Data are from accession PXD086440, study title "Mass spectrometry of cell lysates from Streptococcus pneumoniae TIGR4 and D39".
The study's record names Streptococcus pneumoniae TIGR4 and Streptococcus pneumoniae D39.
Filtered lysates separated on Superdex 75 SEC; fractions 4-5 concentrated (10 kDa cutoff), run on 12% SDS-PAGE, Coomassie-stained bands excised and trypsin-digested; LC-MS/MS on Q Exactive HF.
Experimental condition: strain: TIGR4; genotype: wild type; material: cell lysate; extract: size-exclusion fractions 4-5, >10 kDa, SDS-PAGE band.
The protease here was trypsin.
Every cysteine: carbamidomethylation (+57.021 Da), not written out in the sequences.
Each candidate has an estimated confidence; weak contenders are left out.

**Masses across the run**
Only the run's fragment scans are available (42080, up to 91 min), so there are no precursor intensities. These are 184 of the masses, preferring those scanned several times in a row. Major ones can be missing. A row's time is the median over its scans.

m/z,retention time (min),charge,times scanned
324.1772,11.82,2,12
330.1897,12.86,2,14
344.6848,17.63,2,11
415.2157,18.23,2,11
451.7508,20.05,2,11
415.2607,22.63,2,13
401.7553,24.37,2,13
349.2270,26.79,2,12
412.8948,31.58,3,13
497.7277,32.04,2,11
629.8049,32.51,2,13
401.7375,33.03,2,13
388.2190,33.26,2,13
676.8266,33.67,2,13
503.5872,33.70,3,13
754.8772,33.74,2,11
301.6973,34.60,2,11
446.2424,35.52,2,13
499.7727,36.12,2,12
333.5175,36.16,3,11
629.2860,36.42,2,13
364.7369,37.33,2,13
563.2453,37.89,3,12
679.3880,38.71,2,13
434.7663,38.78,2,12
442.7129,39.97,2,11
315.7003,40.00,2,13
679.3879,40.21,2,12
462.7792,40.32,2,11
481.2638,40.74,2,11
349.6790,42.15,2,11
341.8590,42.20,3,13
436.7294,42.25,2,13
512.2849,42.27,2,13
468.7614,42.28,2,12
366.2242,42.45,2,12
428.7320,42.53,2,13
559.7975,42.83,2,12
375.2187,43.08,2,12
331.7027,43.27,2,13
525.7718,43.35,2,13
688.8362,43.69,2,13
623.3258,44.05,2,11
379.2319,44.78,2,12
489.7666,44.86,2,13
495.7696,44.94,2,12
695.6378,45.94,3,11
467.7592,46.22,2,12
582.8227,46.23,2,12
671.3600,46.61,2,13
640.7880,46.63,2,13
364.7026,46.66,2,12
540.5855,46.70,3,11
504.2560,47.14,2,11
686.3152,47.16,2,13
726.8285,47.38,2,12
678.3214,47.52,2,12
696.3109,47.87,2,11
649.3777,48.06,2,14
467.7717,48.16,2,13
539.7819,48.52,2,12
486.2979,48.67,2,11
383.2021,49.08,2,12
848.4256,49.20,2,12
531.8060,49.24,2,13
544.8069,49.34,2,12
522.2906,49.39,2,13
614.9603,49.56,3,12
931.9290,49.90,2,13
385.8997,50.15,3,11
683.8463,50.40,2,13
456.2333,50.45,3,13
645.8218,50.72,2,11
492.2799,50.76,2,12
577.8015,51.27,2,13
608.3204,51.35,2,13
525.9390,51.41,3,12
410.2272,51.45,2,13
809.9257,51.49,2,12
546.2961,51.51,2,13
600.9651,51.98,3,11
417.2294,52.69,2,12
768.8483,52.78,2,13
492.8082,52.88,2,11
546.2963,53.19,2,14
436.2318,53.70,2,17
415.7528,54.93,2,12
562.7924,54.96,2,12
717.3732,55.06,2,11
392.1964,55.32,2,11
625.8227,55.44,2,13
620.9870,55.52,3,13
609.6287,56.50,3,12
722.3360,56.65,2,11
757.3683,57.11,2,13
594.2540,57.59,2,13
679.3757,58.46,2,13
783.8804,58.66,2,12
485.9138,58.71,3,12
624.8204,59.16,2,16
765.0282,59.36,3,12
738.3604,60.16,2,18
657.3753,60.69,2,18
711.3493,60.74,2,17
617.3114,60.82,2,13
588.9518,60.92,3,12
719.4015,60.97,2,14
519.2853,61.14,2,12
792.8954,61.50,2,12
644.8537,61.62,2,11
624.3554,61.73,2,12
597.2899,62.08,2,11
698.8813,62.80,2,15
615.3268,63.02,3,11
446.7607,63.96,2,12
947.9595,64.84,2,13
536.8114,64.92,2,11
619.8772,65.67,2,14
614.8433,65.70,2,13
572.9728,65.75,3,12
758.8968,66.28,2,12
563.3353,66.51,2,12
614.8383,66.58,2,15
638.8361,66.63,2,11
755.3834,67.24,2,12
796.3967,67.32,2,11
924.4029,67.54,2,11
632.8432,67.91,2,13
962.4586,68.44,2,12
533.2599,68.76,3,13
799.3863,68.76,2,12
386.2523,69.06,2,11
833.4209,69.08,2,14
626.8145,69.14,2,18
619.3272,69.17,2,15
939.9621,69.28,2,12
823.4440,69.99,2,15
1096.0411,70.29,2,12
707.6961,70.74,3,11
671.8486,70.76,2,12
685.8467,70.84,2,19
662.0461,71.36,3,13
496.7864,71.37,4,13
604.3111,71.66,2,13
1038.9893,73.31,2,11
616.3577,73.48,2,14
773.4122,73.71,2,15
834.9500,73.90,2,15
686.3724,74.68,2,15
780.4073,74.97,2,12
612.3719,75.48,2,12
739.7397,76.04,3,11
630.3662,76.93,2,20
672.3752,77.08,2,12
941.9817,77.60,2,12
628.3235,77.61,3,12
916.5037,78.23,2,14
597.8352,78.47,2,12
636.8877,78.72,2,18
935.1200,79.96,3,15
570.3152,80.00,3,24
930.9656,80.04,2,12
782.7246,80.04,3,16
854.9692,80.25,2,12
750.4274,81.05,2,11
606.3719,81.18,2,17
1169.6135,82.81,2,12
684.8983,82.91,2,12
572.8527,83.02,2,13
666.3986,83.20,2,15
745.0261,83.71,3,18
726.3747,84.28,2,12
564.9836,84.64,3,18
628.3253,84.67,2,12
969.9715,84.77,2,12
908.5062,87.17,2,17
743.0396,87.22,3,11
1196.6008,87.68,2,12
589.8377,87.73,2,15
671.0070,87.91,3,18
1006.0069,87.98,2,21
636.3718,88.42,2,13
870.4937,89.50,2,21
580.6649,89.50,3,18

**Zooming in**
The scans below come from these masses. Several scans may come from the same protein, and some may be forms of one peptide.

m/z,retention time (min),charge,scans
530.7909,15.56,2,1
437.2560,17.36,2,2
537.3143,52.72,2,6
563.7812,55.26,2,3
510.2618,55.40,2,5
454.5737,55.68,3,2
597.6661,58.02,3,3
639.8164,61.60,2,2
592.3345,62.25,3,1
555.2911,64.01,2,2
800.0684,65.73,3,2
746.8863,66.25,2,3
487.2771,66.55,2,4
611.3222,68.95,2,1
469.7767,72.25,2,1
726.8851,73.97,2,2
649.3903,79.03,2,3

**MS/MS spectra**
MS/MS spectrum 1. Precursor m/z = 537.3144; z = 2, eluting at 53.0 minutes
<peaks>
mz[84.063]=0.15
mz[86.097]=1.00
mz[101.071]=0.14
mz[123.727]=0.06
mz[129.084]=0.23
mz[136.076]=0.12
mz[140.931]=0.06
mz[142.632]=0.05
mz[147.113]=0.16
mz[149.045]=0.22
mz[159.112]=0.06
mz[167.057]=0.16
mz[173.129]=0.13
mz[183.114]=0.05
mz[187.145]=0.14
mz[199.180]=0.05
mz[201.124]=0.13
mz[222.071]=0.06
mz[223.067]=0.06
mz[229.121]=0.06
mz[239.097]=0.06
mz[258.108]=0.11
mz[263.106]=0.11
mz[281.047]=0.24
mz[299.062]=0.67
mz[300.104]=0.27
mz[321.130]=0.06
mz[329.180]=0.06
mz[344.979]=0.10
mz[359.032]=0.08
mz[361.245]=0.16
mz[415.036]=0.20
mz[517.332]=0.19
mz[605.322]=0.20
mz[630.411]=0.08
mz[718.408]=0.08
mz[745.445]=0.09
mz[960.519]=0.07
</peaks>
Peak annotations:
| m/z | ion |
|---|---|
| 147.113 | y1 +K |
| 361.245 | y3 +TL |
| 517.332 | y5 +GV |
| 630.411 | y6 +L |
| 745.445 | y7 +D |
| 960.519 | y9 +SQ |
| 201.124 | b2 +IS |
| 329.180 | b3 +Q |
| 183.114 | b2-H2O |
| 173.129 | a2 |
| 86.097 | imm(L/I) |
| 101.071 | imm(Q) |
Peptide matches:
1) ISQDLGVTLK, probability 0.99

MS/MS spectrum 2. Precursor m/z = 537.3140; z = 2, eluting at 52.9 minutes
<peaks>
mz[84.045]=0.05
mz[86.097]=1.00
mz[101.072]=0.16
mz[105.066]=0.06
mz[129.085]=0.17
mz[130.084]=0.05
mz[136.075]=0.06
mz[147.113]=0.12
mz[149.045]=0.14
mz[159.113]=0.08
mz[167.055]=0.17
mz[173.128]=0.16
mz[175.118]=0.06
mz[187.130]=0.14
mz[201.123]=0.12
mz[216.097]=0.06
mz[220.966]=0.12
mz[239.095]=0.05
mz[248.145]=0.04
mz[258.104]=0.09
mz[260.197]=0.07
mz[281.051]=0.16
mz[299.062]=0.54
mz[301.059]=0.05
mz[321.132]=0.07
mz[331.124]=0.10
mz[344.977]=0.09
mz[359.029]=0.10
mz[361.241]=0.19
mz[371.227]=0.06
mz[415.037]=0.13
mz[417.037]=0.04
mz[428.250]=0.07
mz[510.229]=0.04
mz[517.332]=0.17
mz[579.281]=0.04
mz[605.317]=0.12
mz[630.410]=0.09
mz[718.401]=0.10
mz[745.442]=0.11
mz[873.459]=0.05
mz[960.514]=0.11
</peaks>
The same precursor as scan 1 and at about the same time. Shared peaks include that scan's b2, y1, y3, y5, y6 and y7.
Peak annotations:
| m/z | ion |
|---|---|
| 147.113 | y1 +K |
| 260.197 | y2 +L |
| 361.241 | y3 +T |
| 517.332 | y5 +GV |
| 630.410 | y6 +L |
| 745.442 | y7 +D |
| 201.123 | b2 +IS |
| 130.084 | y1-NH3 |
| 428.250 | y8-H2O^2 |
| 173.128 | a2 |
| 331.124 | internal SQD |
| 371.227 | internal LGVT |
| 84.045 | imm(Q-NH3) |
| 86.097 | imm(L/I) |
| 101.072 | imm(Q) |
Peptide matches:
1) ISQDLGVTLK, probability 0.99

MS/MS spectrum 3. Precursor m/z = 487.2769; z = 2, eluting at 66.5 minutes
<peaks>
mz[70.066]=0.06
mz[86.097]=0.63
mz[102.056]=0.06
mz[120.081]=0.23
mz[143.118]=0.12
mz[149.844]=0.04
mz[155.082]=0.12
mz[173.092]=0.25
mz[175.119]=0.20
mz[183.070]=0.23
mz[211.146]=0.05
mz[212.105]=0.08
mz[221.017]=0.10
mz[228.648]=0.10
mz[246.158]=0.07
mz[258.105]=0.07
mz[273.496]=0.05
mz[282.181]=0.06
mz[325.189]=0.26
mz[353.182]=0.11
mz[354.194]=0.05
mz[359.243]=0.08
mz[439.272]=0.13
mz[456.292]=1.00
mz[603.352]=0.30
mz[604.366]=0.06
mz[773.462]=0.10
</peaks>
Peak annotations:
| m/z | ion |
|---|---|
| 175.119 | y1 +R |
| 246.158 | y2 +A |
| 359.243 | y3 +L |
| 456.292 | y4 +P |
| 228.648 | y4^2 |
| 603.352 | y5 +F |
| 773.462 | y7 +GL |
| 258.105 | b3 +EAG |
| 439.272 | y4-NH3 |
| 353.182 | b4-H2O |
| 102.056 | a1 |
| 173.092 | a2 |
| 282.181 | internal PLA |
| 70.066 | imm(P) |
| 86.097 | imm(L/I) |
| 120.081 | imm(F) |
Peptide matches:
1) EAGLFPLAR, probability 0.99

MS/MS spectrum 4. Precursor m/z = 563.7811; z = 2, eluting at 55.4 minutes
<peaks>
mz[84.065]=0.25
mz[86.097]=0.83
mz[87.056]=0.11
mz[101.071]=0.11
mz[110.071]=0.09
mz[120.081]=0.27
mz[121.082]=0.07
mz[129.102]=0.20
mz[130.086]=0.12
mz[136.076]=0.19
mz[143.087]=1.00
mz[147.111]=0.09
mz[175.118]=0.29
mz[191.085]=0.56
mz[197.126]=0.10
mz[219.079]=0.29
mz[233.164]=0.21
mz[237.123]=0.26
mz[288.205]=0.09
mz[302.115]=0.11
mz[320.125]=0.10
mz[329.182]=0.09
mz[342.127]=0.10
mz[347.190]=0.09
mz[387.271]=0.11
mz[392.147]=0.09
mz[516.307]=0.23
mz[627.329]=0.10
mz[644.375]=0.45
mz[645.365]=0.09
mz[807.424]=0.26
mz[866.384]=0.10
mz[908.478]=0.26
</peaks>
Peak annotations:
| m/z | ion |
|---|---|
| 175.118 | y1 +R |
| 288.205 | y2 +L |
| 387.271 | y3 +V |
| 516.307 | y4 +E |
| 644.375 | y5 +Q |
| 807.424 | y6 +Y |
| 908.478 | y7 +T |
| 219.079 | b2 +AM[Oxidation] |
| 320.125 | b3 +T |
| 302.115 | b3-H2O |
| 191.085 | a2 |
| 86.097 | imm(L/I) |
| 101.071 | imm(Q) |
| 136.076 | imm(Y) |
Peptide matches:
1) AM[Oxidation]TYQEVLR, probability 0.80
2) SMTYQEVLR, probability 0.10

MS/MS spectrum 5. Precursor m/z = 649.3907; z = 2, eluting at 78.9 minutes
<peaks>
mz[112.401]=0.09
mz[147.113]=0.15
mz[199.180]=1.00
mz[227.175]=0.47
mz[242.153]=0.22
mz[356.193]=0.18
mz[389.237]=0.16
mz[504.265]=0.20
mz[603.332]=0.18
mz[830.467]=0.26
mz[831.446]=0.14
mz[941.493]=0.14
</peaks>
Peak annotations:
| m/z | ion |
|---|---|
| 147.113 | y1 +K |
| 389.237 | y3 +LE |
| 504.265 | y4 +D |
| 603.332 | y5 +V |
| 830.467 | y7 +NI |
| 227.175 | b2 +LI |
| 941.493 | y8-NH3 |
| 199.180 | a2 |
| 356.193 | internal LQN |
Peptide matches:
1) LILQNIVDLEK, probability 0.99

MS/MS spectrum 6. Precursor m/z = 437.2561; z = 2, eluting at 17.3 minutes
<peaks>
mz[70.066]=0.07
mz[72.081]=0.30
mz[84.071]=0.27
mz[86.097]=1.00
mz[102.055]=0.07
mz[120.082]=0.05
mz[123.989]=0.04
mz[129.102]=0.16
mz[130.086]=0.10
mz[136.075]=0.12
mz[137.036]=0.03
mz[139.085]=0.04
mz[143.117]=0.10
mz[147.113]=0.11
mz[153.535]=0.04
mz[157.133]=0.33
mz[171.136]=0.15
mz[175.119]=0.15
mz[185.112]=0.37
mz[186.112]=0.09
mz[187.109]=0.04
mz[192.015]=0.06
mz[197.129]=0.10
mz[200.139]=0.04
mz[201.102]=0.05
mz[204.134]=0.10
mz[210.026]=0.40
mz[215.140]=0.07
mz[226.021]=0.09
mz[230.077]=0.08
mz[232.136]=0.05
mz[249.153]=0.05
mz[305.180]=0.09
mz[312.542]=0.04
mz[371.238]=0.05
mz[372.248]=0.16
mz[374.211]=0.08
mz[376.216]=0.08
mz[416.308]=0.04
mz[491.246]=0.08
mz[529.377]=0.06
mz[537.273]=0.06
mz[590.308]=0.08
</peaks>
Peak annotations:
| m/z | ion |
|---|---|
| 147.113 | y1 +K |
| 204.134 | y2 +G |
| 305.180 | y3 +T |
| 376.216 | y4 +A |
| 491.246 | y5 +D |
| 590.308 | y6 +V |
| 129.102 | y1-H2O |
| 130.086 | y1-NH3 |
| 187.109 | y2-NH3 |
| 157.133 | a2 |
| 72.081 | imm(V) |
| 86.097 | imm(L/I) |
Peptide matches:
1) LAVVDATGK, probability 0.99

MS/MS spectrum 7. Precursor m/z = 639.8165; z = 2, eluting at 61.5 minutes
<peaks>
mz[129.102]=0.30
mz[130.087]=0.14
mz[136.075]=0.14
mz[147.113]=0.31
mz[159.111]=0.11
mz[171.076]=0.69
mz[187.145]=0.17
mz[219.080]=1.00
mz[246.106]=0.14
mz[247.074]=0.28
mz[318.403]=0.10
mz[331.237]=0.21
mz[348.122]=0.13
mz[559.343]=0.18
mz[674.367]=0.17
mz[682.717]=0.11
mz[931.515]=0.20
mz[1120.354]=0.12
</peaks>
Peak annotations:
| m/z | ion |
|---|---|
| 147.113 | y1 +K |
| 331.237 | y3 +AI |
| 559.343 | y5 +EV |
| 674.367 | y6 +D |
| 931.515 | y9 +GSL |
| 247.074 | b2 +DM |
| 348.122 | b3 +T |
| 129.102 | y1-H2O |
| 130.087 | y1-NH3 |
| 219.080 | a2 |
| 246.106 | internal TGS |
Peptide matches:
1) DMTGSLDEVAIK, probability 0.99

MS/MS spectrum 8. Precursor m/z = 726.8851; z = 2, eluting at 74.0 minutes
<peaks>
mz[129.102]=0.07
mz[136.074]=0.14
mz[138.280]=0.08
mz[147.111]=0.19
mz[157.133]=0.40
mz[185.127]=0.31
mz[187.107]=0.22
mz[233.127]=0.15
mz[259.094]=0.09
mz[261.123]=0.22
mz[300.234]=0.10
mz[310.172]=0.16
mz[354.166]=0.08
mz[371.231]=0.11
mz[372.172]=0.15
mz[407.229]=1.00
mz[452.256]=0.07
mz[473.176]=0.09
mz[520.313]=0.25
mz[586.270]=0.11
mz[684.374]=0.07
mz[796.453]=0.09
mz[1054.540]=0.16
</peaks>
Peak annotations:
| m/z | ion |
|---|---|
| 147.111 | y1 +K |
| 310.172 | y2 +Y |
| 407.229 | y3 +P |
| 520.313 | y4 +L |
| 796.453 | y6 +LY |
| 1054.540 | y8 +EE |
| 185.127 | b2 +LA |
| 129.102 | y1-H2O |
| 157.133 | a2 |
| 233.127 | internal PY-CO |
| 261.123 | internal PY |
| 354.166 | internal EEL-H2O |
| 372.172 | internal EEL |
| 136.074 | imm(Y) |
Peptide matches:
1) LADVEELYLPYK, probability 0.99

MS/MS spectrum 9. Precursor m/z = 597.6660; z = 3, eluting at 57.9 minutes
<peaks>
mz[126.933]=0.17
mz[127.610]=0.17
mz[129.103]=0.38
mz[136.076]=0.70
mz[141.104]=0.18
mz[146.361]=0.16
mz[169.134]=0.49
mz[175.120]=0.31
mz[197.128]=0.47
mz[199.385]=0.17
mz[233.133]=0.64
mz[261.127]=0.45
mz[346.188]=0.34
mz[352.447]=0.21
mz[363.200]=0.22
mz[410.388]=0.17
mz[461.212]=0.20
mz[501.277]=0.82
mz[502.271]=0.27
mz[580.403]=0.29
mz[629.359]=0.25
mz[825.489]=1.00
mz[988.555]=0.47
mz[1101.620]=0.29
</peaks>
Peak annotations:
| m/z | ion |
|---|---|
| 175.120 | y1 +R |
| 501.277 | y5 |
| 825.489 | y8 +PVK |
| 988.555 | y9 +Y |
| 1101.620 | y10 +I |
| 261.127 | b2 +M[Oxidation]L |
| 197.128 | b2-CH4SO |
| 233.133 | a2 |
| 136.076 | imm(Y) |
Peptide matches:
1) M[Oxidation]LTTQVIYPVKPASAR, probability 0.90

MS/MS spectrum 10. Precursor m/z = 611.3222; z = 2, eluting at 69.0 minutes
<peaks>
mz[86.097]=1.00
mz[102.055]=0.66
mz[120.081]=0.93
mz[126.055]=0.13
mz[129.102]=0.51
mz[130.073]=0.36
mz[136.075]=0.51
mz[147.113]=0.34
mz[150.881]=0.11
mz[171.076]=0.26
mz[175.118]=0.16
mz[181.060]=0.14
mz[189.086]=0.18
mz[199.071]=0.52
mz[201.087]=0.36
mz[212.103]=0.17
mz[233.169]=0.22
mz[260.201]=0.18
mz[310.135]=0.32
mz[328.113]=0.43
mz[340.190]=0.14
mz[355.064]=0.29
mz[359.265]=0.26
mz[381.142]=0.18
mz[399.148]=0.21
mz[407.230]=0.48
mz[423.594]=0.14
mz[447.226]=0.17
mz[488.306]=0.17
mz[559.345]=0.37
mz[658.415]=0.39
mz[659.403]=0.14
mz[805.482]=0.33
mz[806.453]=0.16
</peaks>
Peak annotations:
| m/z | ion |
|---|---|
| 147.113 | y1 +K |
| 359.265 | y3 +VL |
| 488.306 | y4 +E |
| 559.345 | y5 +A |
| 658.415 | y6 +V |
| 805.482 | y7 +F |
| 129.102 | y1-H2O |
| 199.071 | b2-H2O |
| 328.113 | b3-H2O |
| 399.148 | b4-H2O |
| 102.055 | a1 |
| 189.086 | a2 |
| 201.087 | internal EA |
| 447.226 | internal EAFV |
| 86.097 | imm(L/I) |
| 120.081 | imm(F) |
Peptide matches:
1) ESEAFVAEVLK, probability 0.99

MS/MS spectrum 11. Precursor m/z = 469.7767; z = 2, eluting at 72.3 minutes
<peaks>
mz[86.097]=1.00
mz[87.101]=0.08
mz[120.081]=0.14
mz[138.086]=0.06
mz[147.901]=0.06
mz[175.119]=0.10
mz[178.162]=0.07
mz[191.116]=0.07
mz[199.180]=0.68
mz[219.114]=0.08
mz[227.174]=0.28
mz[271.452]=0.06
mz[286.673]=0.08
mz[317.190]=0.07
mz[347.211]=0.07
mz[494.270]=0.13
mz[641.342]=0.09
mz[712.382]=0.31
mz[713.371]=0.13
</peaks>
Peak annotations:
| m/z | ion |
|---|---|
| 175.119 | y1 +R |
| 494.270 | y4 +FAT |
| 641.342 | y5 +F |
| 712.382 | y6 +A |
| 227.174 | b2 +IL |
| 199.180 | a2 |
| 191.116 | internal AF-CO |
| 219.114 | internal AF |
| 86.097 | imm(L/I) |
| 120.081 | imm(F) |
| 87.101 | imm(L/I) isotope |
Peptide matches:
1) ILAFFATR, probability 0.99

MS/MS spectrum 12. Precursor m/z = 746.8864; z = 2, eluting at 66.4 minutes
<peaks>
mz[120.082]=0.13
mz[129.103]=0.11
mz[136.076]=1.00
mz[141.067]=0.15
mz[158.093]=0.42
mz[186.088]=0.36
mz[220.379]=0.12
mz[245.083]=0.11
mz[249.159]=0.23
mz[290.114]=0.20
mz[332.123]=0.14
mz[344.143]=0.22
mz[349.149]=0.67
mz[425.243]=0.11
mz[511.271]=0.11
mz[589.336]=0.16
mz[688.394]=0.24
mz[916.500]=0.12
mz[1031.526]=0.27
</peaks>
Peak annotations:
| m/z | ion |
|---|---|
| 589.336 | y5 |
| 688.394 | y6 +V |
| 916.500 | y8 +EV |
| 1031.526 | y9 +D |
| 186.088 | b2 +NA |
| 349.149 | b3 +Y |
| 332.123 | b3-NH3 |
| 158.093 | a2 |
| 344.143 | internal DEV |
| 136.076 | imm(Y) |
Peptide matches:
1) NAYIDEVVQQSVK, probability 0.99

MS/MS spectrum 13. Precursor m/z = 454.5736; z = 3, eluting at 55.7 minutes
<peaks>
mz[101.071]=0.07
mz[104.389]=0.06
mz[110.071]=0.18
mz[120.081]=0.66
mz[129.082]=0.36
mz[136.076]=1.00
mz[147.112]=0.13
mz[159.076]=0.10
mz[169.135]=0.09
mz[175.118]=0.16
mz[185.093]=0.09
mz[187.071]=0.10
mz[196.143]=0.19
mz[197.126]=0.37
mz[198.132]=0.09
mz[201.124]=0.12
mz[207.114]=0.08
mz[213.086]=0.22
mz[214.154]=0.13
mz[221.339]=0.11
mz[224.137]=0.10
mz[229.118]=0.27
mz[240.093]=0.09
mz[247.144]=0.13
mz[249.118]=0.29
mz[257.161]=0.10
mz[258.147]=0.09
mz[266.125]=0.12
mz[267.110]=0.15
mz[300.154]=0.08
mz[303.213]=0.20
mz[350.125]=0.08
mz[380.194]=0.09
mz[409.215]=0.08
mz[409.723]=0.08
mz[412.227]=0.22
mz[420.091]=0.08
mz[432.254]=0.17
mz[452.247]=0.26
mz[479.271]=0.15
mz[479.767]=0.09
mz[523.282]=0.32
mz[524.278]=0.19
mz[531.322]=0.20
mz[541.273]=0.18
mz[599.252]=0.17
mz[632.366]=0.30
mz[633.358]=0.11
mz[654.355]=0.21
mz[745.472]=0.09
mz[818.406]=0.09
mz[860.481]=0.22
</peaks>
Peak annotations:
| m/z | ion |
|---|---|
| 175.118 | y1 +R |
| 303.213 | y2 +K |
| 432.254 | y3 +E |
| 531.322 | y4 +V |
| 632.366 | y5 +T |
| 860.481 | y7 +DL |
| 479.271 | y8^2 +P |
| 257.161 | y4-H2O^2 |
| 240.093 | b2-H2O |
| 101.071 | a1 |
| 120.081 | imm(F) |
Peptide matches:
1) QEFPDLTVEKR, probability 0.99

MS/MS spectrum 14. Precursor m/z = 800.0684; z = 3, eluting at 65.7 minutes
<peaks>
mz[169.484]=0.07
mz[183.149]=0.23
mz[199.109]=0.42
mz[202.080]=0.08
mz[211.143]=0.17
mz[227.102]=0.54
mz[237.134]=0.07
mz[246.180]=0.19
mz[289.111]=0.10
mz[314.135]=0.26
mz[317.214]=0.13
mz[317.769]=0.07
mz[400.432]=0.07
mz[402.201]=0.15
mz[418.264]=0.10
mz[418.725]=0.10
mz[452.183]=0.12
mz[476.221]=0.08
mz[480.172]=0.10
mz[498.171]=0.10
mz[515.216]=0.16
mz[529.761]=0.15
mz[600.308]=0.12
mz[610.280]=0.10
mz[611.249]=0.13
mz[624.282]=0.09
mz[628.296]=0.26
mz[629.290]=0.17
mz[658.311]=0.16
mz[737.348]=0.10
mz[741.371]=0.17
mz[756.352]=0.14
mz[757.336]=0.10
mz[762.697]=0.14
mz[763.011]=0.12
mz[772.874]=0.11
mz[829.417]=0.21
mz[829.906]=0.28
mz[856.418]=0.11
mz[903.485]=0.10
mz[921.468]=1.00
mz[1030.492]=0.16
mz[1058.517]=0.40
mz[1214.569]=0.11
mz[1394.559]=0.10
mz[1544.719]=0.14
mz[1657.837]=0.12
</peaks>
Peak annotations:
| m/z | ion |
|---|---|
| 246.180 | y2 +VK |
| 317.214 | y3 +A |
| 418.264 | y4 +T |
| 921.468 | y8 |
| 1058.517 | y9 +H |
| 529.761 | y9^2 |
| 1544.719 | y14 |
| 772.874 | y14^2 |
| 1657.837 | y15 +L |
| 829.417 | y15^2 |
| 211.143 | b2 +IP |
| 628.296 | b6 |
| 741.371 | b7 +I |
| 610.280 | b6-H2O |
| 183.149 | a2 |
| 202.080 | internal SN |
| 227.102 | internal PE |
| 237.134 | internal VH |
| 289.111 | internal SSN |
| 314.135 | internal PES |
Peptide matches:
1) IPESSNILDNTGVHPENYTAVK, probability 0.90

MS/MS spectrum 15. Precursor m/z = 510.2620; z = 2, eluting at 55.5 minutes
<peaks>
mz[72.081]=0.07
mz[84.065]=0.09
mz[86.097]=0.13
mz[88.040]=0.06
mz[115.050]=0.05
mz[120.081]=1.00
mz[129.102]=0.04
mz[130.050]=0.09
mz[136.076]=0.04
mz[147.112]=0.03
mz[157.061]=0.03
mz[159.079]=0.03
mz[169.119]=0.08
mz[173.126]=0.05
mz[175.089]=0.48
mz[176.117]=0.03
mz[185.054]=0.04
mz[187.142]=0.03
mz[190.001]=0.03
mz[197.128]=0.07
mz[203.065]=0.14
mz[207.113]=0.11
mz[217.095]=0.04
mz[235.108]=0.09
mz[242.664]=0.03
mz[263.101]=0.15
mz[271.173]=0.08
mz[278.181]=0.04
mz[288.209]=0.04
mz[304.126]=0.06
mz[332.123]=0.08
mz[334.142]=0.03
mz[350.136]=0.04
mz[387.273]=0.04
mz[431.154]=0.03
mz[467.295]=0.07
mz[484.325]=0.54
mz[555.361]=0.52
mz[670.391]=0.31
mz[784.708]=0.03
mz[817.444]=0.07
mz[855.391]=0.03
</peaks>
Peak annotations:
| m/z | ion |
|---|---|
| 387.273 | y3 +VLR |
| 484.325 | y4 +P |
| 242.664 | y4^2 |
| 555.361 | y5 +A |
| 278.181 | y5^2 |
| 670.391 | y6 +D |
| 817.444 | y7 +F |
| 203.065 | b2 +DS |
| 350.136 | b3 +F |
| 271.173 | y2-NH3 |
| 467.295 | y4-NH3 |
| 185.054 | b2-H2O |
| 332.123 | b3-H2O |
| 88.040 | a1 |
| 197.128 | internal PV |
| 207.113 | internal SF-CO |
| 217.095 | internal SF-H2O |
| 235.108 | internal SF |
| 263.101 | internal FD |
| 334.142 | internal FDA |
| 72.081 | imm(V) |
| 86.097 | imm(L/I) |
| 120.081 | imm(F) |
Peptide matches:
1) DSFDAPVLR, probability 0.99

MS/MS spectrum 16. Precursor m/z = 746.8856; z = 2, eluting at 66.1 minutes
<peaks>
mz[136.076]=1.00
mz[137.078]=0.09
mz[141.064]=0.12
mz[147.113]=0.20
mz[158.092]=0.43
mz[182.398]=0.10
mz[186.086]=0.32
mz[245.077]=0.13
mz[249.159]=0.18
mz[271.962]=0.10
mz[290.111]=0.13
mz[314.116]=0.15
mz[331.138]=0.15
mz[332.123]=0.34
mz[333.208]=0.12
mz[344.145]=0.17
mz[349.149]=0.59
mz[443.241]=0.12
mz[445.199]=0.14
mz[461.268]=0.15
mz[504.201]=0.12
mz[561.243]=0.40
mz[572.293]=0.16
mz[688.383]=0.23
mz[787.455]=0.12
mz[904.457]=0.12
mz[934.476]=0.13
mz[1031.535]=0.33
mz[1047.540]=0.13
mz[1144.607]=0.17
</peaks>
The same precursor as scan 12 and at about the same time. The peaks in common include that scan's b2, b3, y6 and y9.
Peak annotations:
| m/z | ion |
|---|---|
| 147.113 | y1 +K |
| 333.208 | y3 +SV |
| 461.268 | y4 +Q |
| 688.383 | y6 +VQ |
| 787.455 | y7 +V |
| 1031.535 | y9 +DE |
| 1144.607 | y10 +I |
| 186.086 | b2 +NA |
| 349.149 | b3 +Y |
| 904.457 | b8 |
| 572.293 | y5-NH3 |
| 331.138 | b3-H2O |
| 332.123 | b3-NH3 |
| 445.199 | b4-NH3 |
| 158.092 | a2 |
| 245.077 | internal DE |
| 344.145 | internal DEV |
| 136.076 | imm(Y) |
| 137.078 | imm(Y) isotope |
Peptide matches:
1) NAYIDEVVQQSVK, probability 0.99

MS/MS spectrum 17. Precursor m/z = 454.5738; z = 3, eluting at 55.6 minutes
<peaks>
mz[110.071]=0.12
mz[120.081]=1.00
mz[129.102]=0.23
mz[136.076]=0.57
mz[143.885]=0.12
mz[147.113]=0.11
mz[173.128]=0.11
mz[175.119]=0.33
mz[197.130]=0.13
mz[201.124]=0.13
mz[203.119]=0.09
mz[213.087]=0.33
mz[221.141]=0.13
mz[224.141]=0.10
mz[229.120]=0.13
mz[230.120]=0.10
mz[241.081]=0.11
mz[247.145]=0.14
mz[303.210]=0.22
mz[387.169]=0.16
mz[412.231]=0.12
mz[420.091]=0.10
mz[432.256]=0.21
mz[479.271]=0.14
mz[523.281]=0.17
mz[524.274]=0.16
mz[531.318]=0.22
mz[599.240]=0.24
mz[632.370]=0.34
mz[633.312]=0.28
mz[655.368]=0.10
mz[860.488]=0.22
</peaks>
The same precursor as scan 13 and at about the same time. Recurring here: scan 13's y1, y2, y3, y4, y5, y7 and y8^2.
Peak annotations:
| m/z | ion |
|---|---|
| 175.119 | y1 +R |
| 303.210 | y2 +K |
| 432.256 | y3 +E |
| 531.318 | y4 +V |
| 632.370 | y5 +T |
| 860.488 | y7 +DL |
| 479.271 | y8^2 +P |
| 241.081 | b2-NH3 |
| 387.169 | b3-H2O |
| 599.240 | b5-H2O |
| 173.128 | internal TV-CO |
| 201.124 | internal TV |
| 213.087 | internal PD |
| 120.081 | imm(F) |
Peptide matches:
1) QEFPDLTVEKR, probability 0.99

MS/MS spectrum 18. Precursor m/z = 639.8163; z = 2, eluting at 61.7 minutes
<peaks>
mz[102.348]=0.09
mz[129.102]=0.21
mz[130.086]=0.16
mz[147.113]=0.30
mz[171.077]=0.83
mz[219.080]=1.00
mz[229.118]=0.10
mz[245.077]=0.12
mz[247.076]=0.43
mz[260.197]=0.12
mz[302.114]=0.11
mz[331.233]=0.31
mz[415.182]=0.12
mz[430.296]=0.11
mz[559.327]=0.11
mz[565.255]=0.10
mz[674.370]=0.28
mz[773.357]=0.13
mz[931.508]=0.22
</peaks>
Same precursor as scan 7 and at about the same time. The peaks in common include scan 7's b2, y1, y3, y6 and y9.
Peak annotations:
| m/z | ion |
|---|---|
| 147.113 | y1 +K |
| 260.197 | y2 +I |
| 331.233 | y3 +A |
| 430.296 | y4 +V |
| 674.370 | y6 +DE |
| 931.508 | y9 +GSL |
| 247.076 | b2 +DM |
| 129.102 | y1-H2O |
| 130.086 | y1-NH3 |
| 219.080 | a2 |
| 229.118 | internal LD |
| 245.077 | internal DE |
| 415.182 | internal DEVA |
Peptide matches:
1) DMTGSLDEVAIK, probability 0.99

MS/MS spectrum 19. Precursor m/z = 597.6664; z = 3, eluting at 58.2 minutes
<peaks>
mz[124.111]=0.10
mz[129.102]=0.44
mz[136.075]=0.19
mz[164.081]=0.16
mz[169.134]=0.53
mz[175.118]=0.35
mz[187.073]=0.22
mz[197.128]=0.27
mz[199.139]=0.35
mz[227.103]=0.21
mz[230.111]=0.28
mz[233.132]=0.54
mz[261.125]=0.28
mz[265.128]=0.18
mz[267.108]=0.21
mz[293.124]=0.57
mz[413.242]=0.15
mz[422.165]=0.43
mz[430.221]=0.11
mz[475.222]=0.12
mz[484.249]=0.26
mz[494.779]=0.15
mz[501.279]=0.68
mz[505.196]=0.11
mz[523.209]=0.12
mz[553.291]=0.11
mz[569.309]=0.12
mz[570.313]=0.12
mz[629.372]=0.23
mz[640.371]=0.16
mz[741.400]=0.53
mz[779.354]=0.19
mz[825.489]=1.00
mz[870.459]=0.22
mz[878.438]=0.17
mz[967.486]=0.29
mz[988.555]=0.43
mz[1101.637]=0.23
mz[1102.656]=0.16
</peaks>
Same precursor as scan 9 and at about the same time. The peaks in common include that scan's b2, y1, y5, y8, y9 and y10.
Peak annotations:
| m/z | ion |
|---|---|
| 175.118 | y1 +R |
| 501.279 | y5 |
| 629.372 | y6 +K |
| 825.489 | y8 +PV |
| 988.555 | y9 +Y |
| 494.779 | y9^2 |
| 1101.637 | y10 +I |
| 261.125 | b2 +M[Oxidation]L |
| 484.249 | y5-NH3 |
| 197.128 | b2-CH4SO |
| 233.132 | a2 |
| 230.111 | internal ASA |
| 136.075 | imm(Y) |
Peptide matches:
1) M[Oxidation]LTTQVIYPVKPASAR, probability 0.90

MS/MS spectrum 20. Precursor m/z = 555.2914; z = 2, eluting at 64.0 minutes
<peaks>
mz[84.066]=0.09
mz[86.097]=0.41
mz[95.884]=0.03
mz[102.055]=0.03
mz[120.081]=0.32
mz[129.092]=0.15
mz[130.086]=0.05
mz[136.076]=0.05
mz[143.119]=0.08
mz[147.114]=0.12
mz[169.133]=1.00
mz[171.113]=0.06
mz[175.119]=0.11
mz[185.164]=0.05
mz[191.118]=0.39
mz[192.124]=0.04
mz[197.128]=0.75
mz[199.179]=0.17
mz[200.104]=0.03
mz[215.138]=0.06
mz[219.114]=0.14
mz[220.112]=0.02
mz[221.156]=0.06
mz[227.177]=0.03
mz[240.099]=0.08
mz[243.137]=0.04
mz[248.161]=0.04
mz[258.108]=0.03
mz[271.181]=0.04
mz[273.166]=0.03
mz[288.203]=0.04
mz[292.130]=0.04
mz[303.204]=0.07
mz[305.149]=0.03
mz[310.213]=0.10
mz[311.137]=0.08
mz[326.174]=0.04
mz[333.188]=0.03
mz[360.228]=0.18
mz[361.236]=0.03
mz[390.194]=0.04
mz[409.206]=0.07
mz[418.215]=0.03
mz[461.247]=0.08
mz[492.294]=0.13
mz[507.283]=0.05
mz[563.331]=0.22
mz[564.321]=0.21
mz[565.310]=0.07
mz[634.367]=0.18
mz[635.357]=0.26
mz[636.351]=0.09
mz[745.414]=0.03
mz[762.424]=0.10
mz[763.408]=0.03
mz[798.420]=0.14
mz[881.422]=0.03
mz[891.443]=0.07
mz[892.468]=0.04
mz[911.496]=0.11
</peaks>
Peak annotations:
| m/z | ion |
|---|---|
| 175.119 | y1 +R |
| 288.203 | y2 +L |
| 492.294 | y4 +GF |
| 563.331 | y5 +A |
| 634.367 | y6 +A |
| 762.424 | y7 +Q |
| 219.114 | b2 +AF |
| 271.181 | y2-NH3 |
| 191.118 | a2 |
| 200.104 | internal AAG |
| 86.097 | imm(L/I) |
| 102.055 | imm(E) |
| 120.081 | imm(F) |
Peptide matches:
1) AFEQAAGFLR, probability 0.99

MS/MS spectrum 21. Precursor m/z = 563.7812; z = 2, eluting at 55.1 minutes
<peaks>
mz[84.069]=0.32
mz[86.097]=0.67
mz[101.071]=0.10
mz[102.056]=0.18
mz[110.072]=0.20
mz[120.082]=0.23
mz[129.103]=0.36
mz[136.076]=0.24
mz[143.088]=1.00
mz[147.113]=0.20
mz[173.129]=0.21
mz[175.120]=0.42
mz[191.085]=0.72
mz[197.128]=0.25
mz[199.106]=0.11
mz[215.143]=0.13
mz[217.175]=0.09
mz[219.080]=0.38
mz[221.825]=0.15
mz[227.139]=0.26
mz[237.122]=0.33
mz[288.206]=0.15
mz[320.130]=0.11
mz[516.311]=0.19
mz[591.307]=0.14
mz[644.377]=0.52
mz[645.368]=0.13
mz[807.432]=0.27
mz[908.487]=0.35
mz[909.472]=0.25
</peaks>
Peak annotations:
| m/z | ion |
|---|---|
| 175.120 | y1 +R |
| 288.206 | y2 +L |
| 516.311 | y4 +EV |
| 644.377 | y5 +Q |
| 807.432 | y6 +Y |
| 908.487 | y7 +T |
| 219.080 | b2 +AM[Oxidation] |
| 320.130 | b3 +T |
| 191.085 | a2 |
| 86.097 | imm(L/I) |
| 101.071 | imm(Q) |
| 102.056 | imm(E) |
| 136.076 | imm(Y) |
Peptide matches:
1) AM[Oxidation]TYQEVLR, probability 0.85
2) SMTYQEVLR, probability 0.05

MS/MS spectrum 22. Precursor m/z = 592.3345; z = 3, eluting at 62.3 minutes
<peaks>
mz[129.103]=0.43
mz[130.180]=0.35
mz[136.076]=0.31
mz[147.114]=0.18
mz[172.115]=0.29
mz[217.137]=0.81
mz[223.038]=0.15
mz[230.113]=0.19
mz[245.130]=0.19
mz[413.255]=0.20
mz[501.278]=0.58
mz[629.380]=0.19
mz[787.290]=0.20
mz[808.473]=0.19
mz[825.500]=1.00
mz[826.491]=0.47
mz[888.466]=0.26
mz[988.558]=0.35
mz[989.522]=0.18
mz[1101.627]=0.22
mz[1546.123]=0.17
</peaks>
Against scan 9, the neutral mass is about 15.99 Da lighter. Recurring here: scan 9's y5, y8, y9 and y10. Moved by the same mass: scan 9's b2 to 245.130.
Peak annotations:
| m/z | ion |
|---|---|
| 501.278 | y5 |
| 629.380 | y6 +K |
| 825.500 | y8 +PV |
| 413.255 | y8^2 |
| 988.558 | y9 +Y |
| 1101.627 | y10 +I |
| 245.130 | b2 +ML |
| 808.473 | y8-NH3 |
| 217.137 | a2 |
| 230.113 | internal TQ |
| 136.076 | imm(Y) |
Peptide matches:
1) MLTTQVIYPVKPASAR, probability 0.90

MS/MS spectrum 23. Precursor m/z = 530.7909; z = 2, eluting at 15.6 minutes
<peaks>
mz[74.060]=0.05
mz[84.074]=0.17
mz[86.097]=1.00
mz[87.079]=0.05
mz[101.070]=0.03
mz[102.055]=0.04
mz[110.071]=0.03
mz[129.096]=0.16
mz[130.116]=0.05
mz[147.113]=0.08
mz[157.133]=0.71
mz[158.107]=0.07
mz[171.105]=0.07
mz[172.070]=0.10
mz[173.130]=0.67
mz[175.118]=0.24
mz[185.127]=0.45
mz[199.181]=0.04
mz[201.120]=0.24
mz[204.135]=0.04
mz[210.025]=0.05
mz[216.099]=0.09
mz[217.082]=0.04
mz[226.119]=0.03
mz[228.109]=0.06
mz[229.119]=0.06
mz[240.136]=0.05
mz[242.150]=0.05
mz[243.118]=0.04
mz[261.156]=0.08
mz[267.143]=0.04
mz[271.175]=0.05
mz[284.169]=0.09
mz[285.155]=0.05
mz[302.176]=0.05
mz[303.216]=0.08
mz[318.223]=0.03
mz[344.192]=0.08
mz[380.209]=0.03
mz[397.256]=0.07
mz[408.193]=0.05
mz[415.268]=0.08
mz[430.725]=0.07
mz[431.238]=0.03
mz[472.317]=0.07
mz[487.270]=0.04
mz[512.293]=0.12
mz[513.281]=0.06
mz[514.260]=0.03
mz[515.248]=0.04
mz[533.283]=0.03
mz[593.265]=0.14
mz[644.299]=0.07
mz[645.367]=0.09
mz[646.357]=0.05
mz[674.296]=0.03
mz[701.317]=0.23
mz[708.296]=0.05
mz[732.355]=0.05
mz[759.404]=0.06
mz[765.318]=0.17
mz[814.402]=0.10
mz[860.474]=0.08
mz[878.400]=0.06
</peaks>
Peak annotations:
| m/z | ion |
|---|---|
| 147.113 | y1 +K |
| 303.216 | y2 +R |
| 645.367 | y5 +LND |
| 759.404 | y6 +N |
| 380.209 | y6^2 |
| 860.474 | y7 +T |
| 430.725 | y7^2 |
| 487.270 | y8^2 +L |
| 201.120 | b2 +SL |
| 302.176 | b3 +T |
| 515.248 | y4-NH3 |
| 173.130 | a2 |
| 74.060 | imm(T) |
| 86.097 | imm(L/I) |
Peptide matches:
1) SLTNLNDRK, probability 0.99
Further peaks fit a co-eluting peptide: AIIGDGGAM[Oxidation]GGK (2+), giving b2 185.127, y2 204.135, y3 261.156, y4 408.193, y8 708.296, y9 765.318, y10 878.400

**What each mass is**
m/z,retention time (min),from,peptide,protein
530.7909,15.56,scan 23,SLTNLNDRK,S1 RNA binding domain (A0A0H2ZMZ1)
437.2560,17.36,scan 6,LAVVDATGK,S1 RNA binding domain (A0A0H2ZMZ1)
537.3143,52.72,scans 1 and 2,ISQDLGVTLK,S1 RNA binding domain (A0A0H2ZMZ1)
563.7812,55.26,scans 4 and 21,AM[Oxidation]TYQEVLR,-
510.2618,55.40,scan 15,DSFDAPVLR,S1 RNA binding domain (A0A0H2ZMZ1)
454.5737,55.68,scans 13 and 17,QEFPDLTVEKR,S1 RNA binding domain (A0A0H2ZMZ1)
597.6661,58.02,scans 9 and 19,M[Oxidation]LTTQVIYPVKPASAR,S1 RNA binding domain (A0A0H2ZMZ1)
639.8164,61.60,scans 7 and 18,DMTGSLDEVAIK,S1 RNA binding domain (A0A0H2ZMZ1)
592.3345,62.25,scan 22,MLTTQVIYPVKPASAR,S1 RNA binding domain (A0A0H2ZMZ1)
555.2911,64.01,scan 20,AFEQAAGFLR,S1 RNA binding domain (A0A0H2ZMZ1)
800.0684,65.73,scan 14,IPESSNILDNTGVHPENYTAVK,S1 RNA binding domain (A0A0H2ZMZ1)
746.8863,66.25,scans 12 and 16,NAYIDEVVQQSVK,S1 RNA binding domain (A0A0H2ZMZ1)
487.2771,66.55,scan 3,EAGLFPLAR,S1 RNA binding domain (A0A0H2ZMZ1)
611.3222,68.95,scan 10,ESEAFVAEVLK,S1 RNA binding domain (A0A0H2ZMZ1)
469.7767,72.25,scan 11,ILAFFATR,S1 RNA binding domain (A0A0H2ZMZ1)
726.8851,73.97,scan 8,LADVEELYLPYK,S1 RNA binding domain (A0A0H2ZMZ1)
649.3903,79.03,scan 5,LILQNIVDLEK,S1 RNA binding domain (A0A0H2ZMZ1)

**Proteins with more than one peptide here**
- Scans 1, 2, 3, 5, 6, 7, 8, 9, 10, 11, 12, 13, 14, 15, 16, 17, 18, 19, 20, 22 and 23: 15 peptides of S1 RNA binding domain (SPD_0802, A0A0H2ZMZ1). These scans cover residues 8-17, 41-52, 60-68, 95-106, 118-137, 241-248, 253-265, 323-347, 378-388, 414-424, 529-560 and 614-622 of its 709 residues.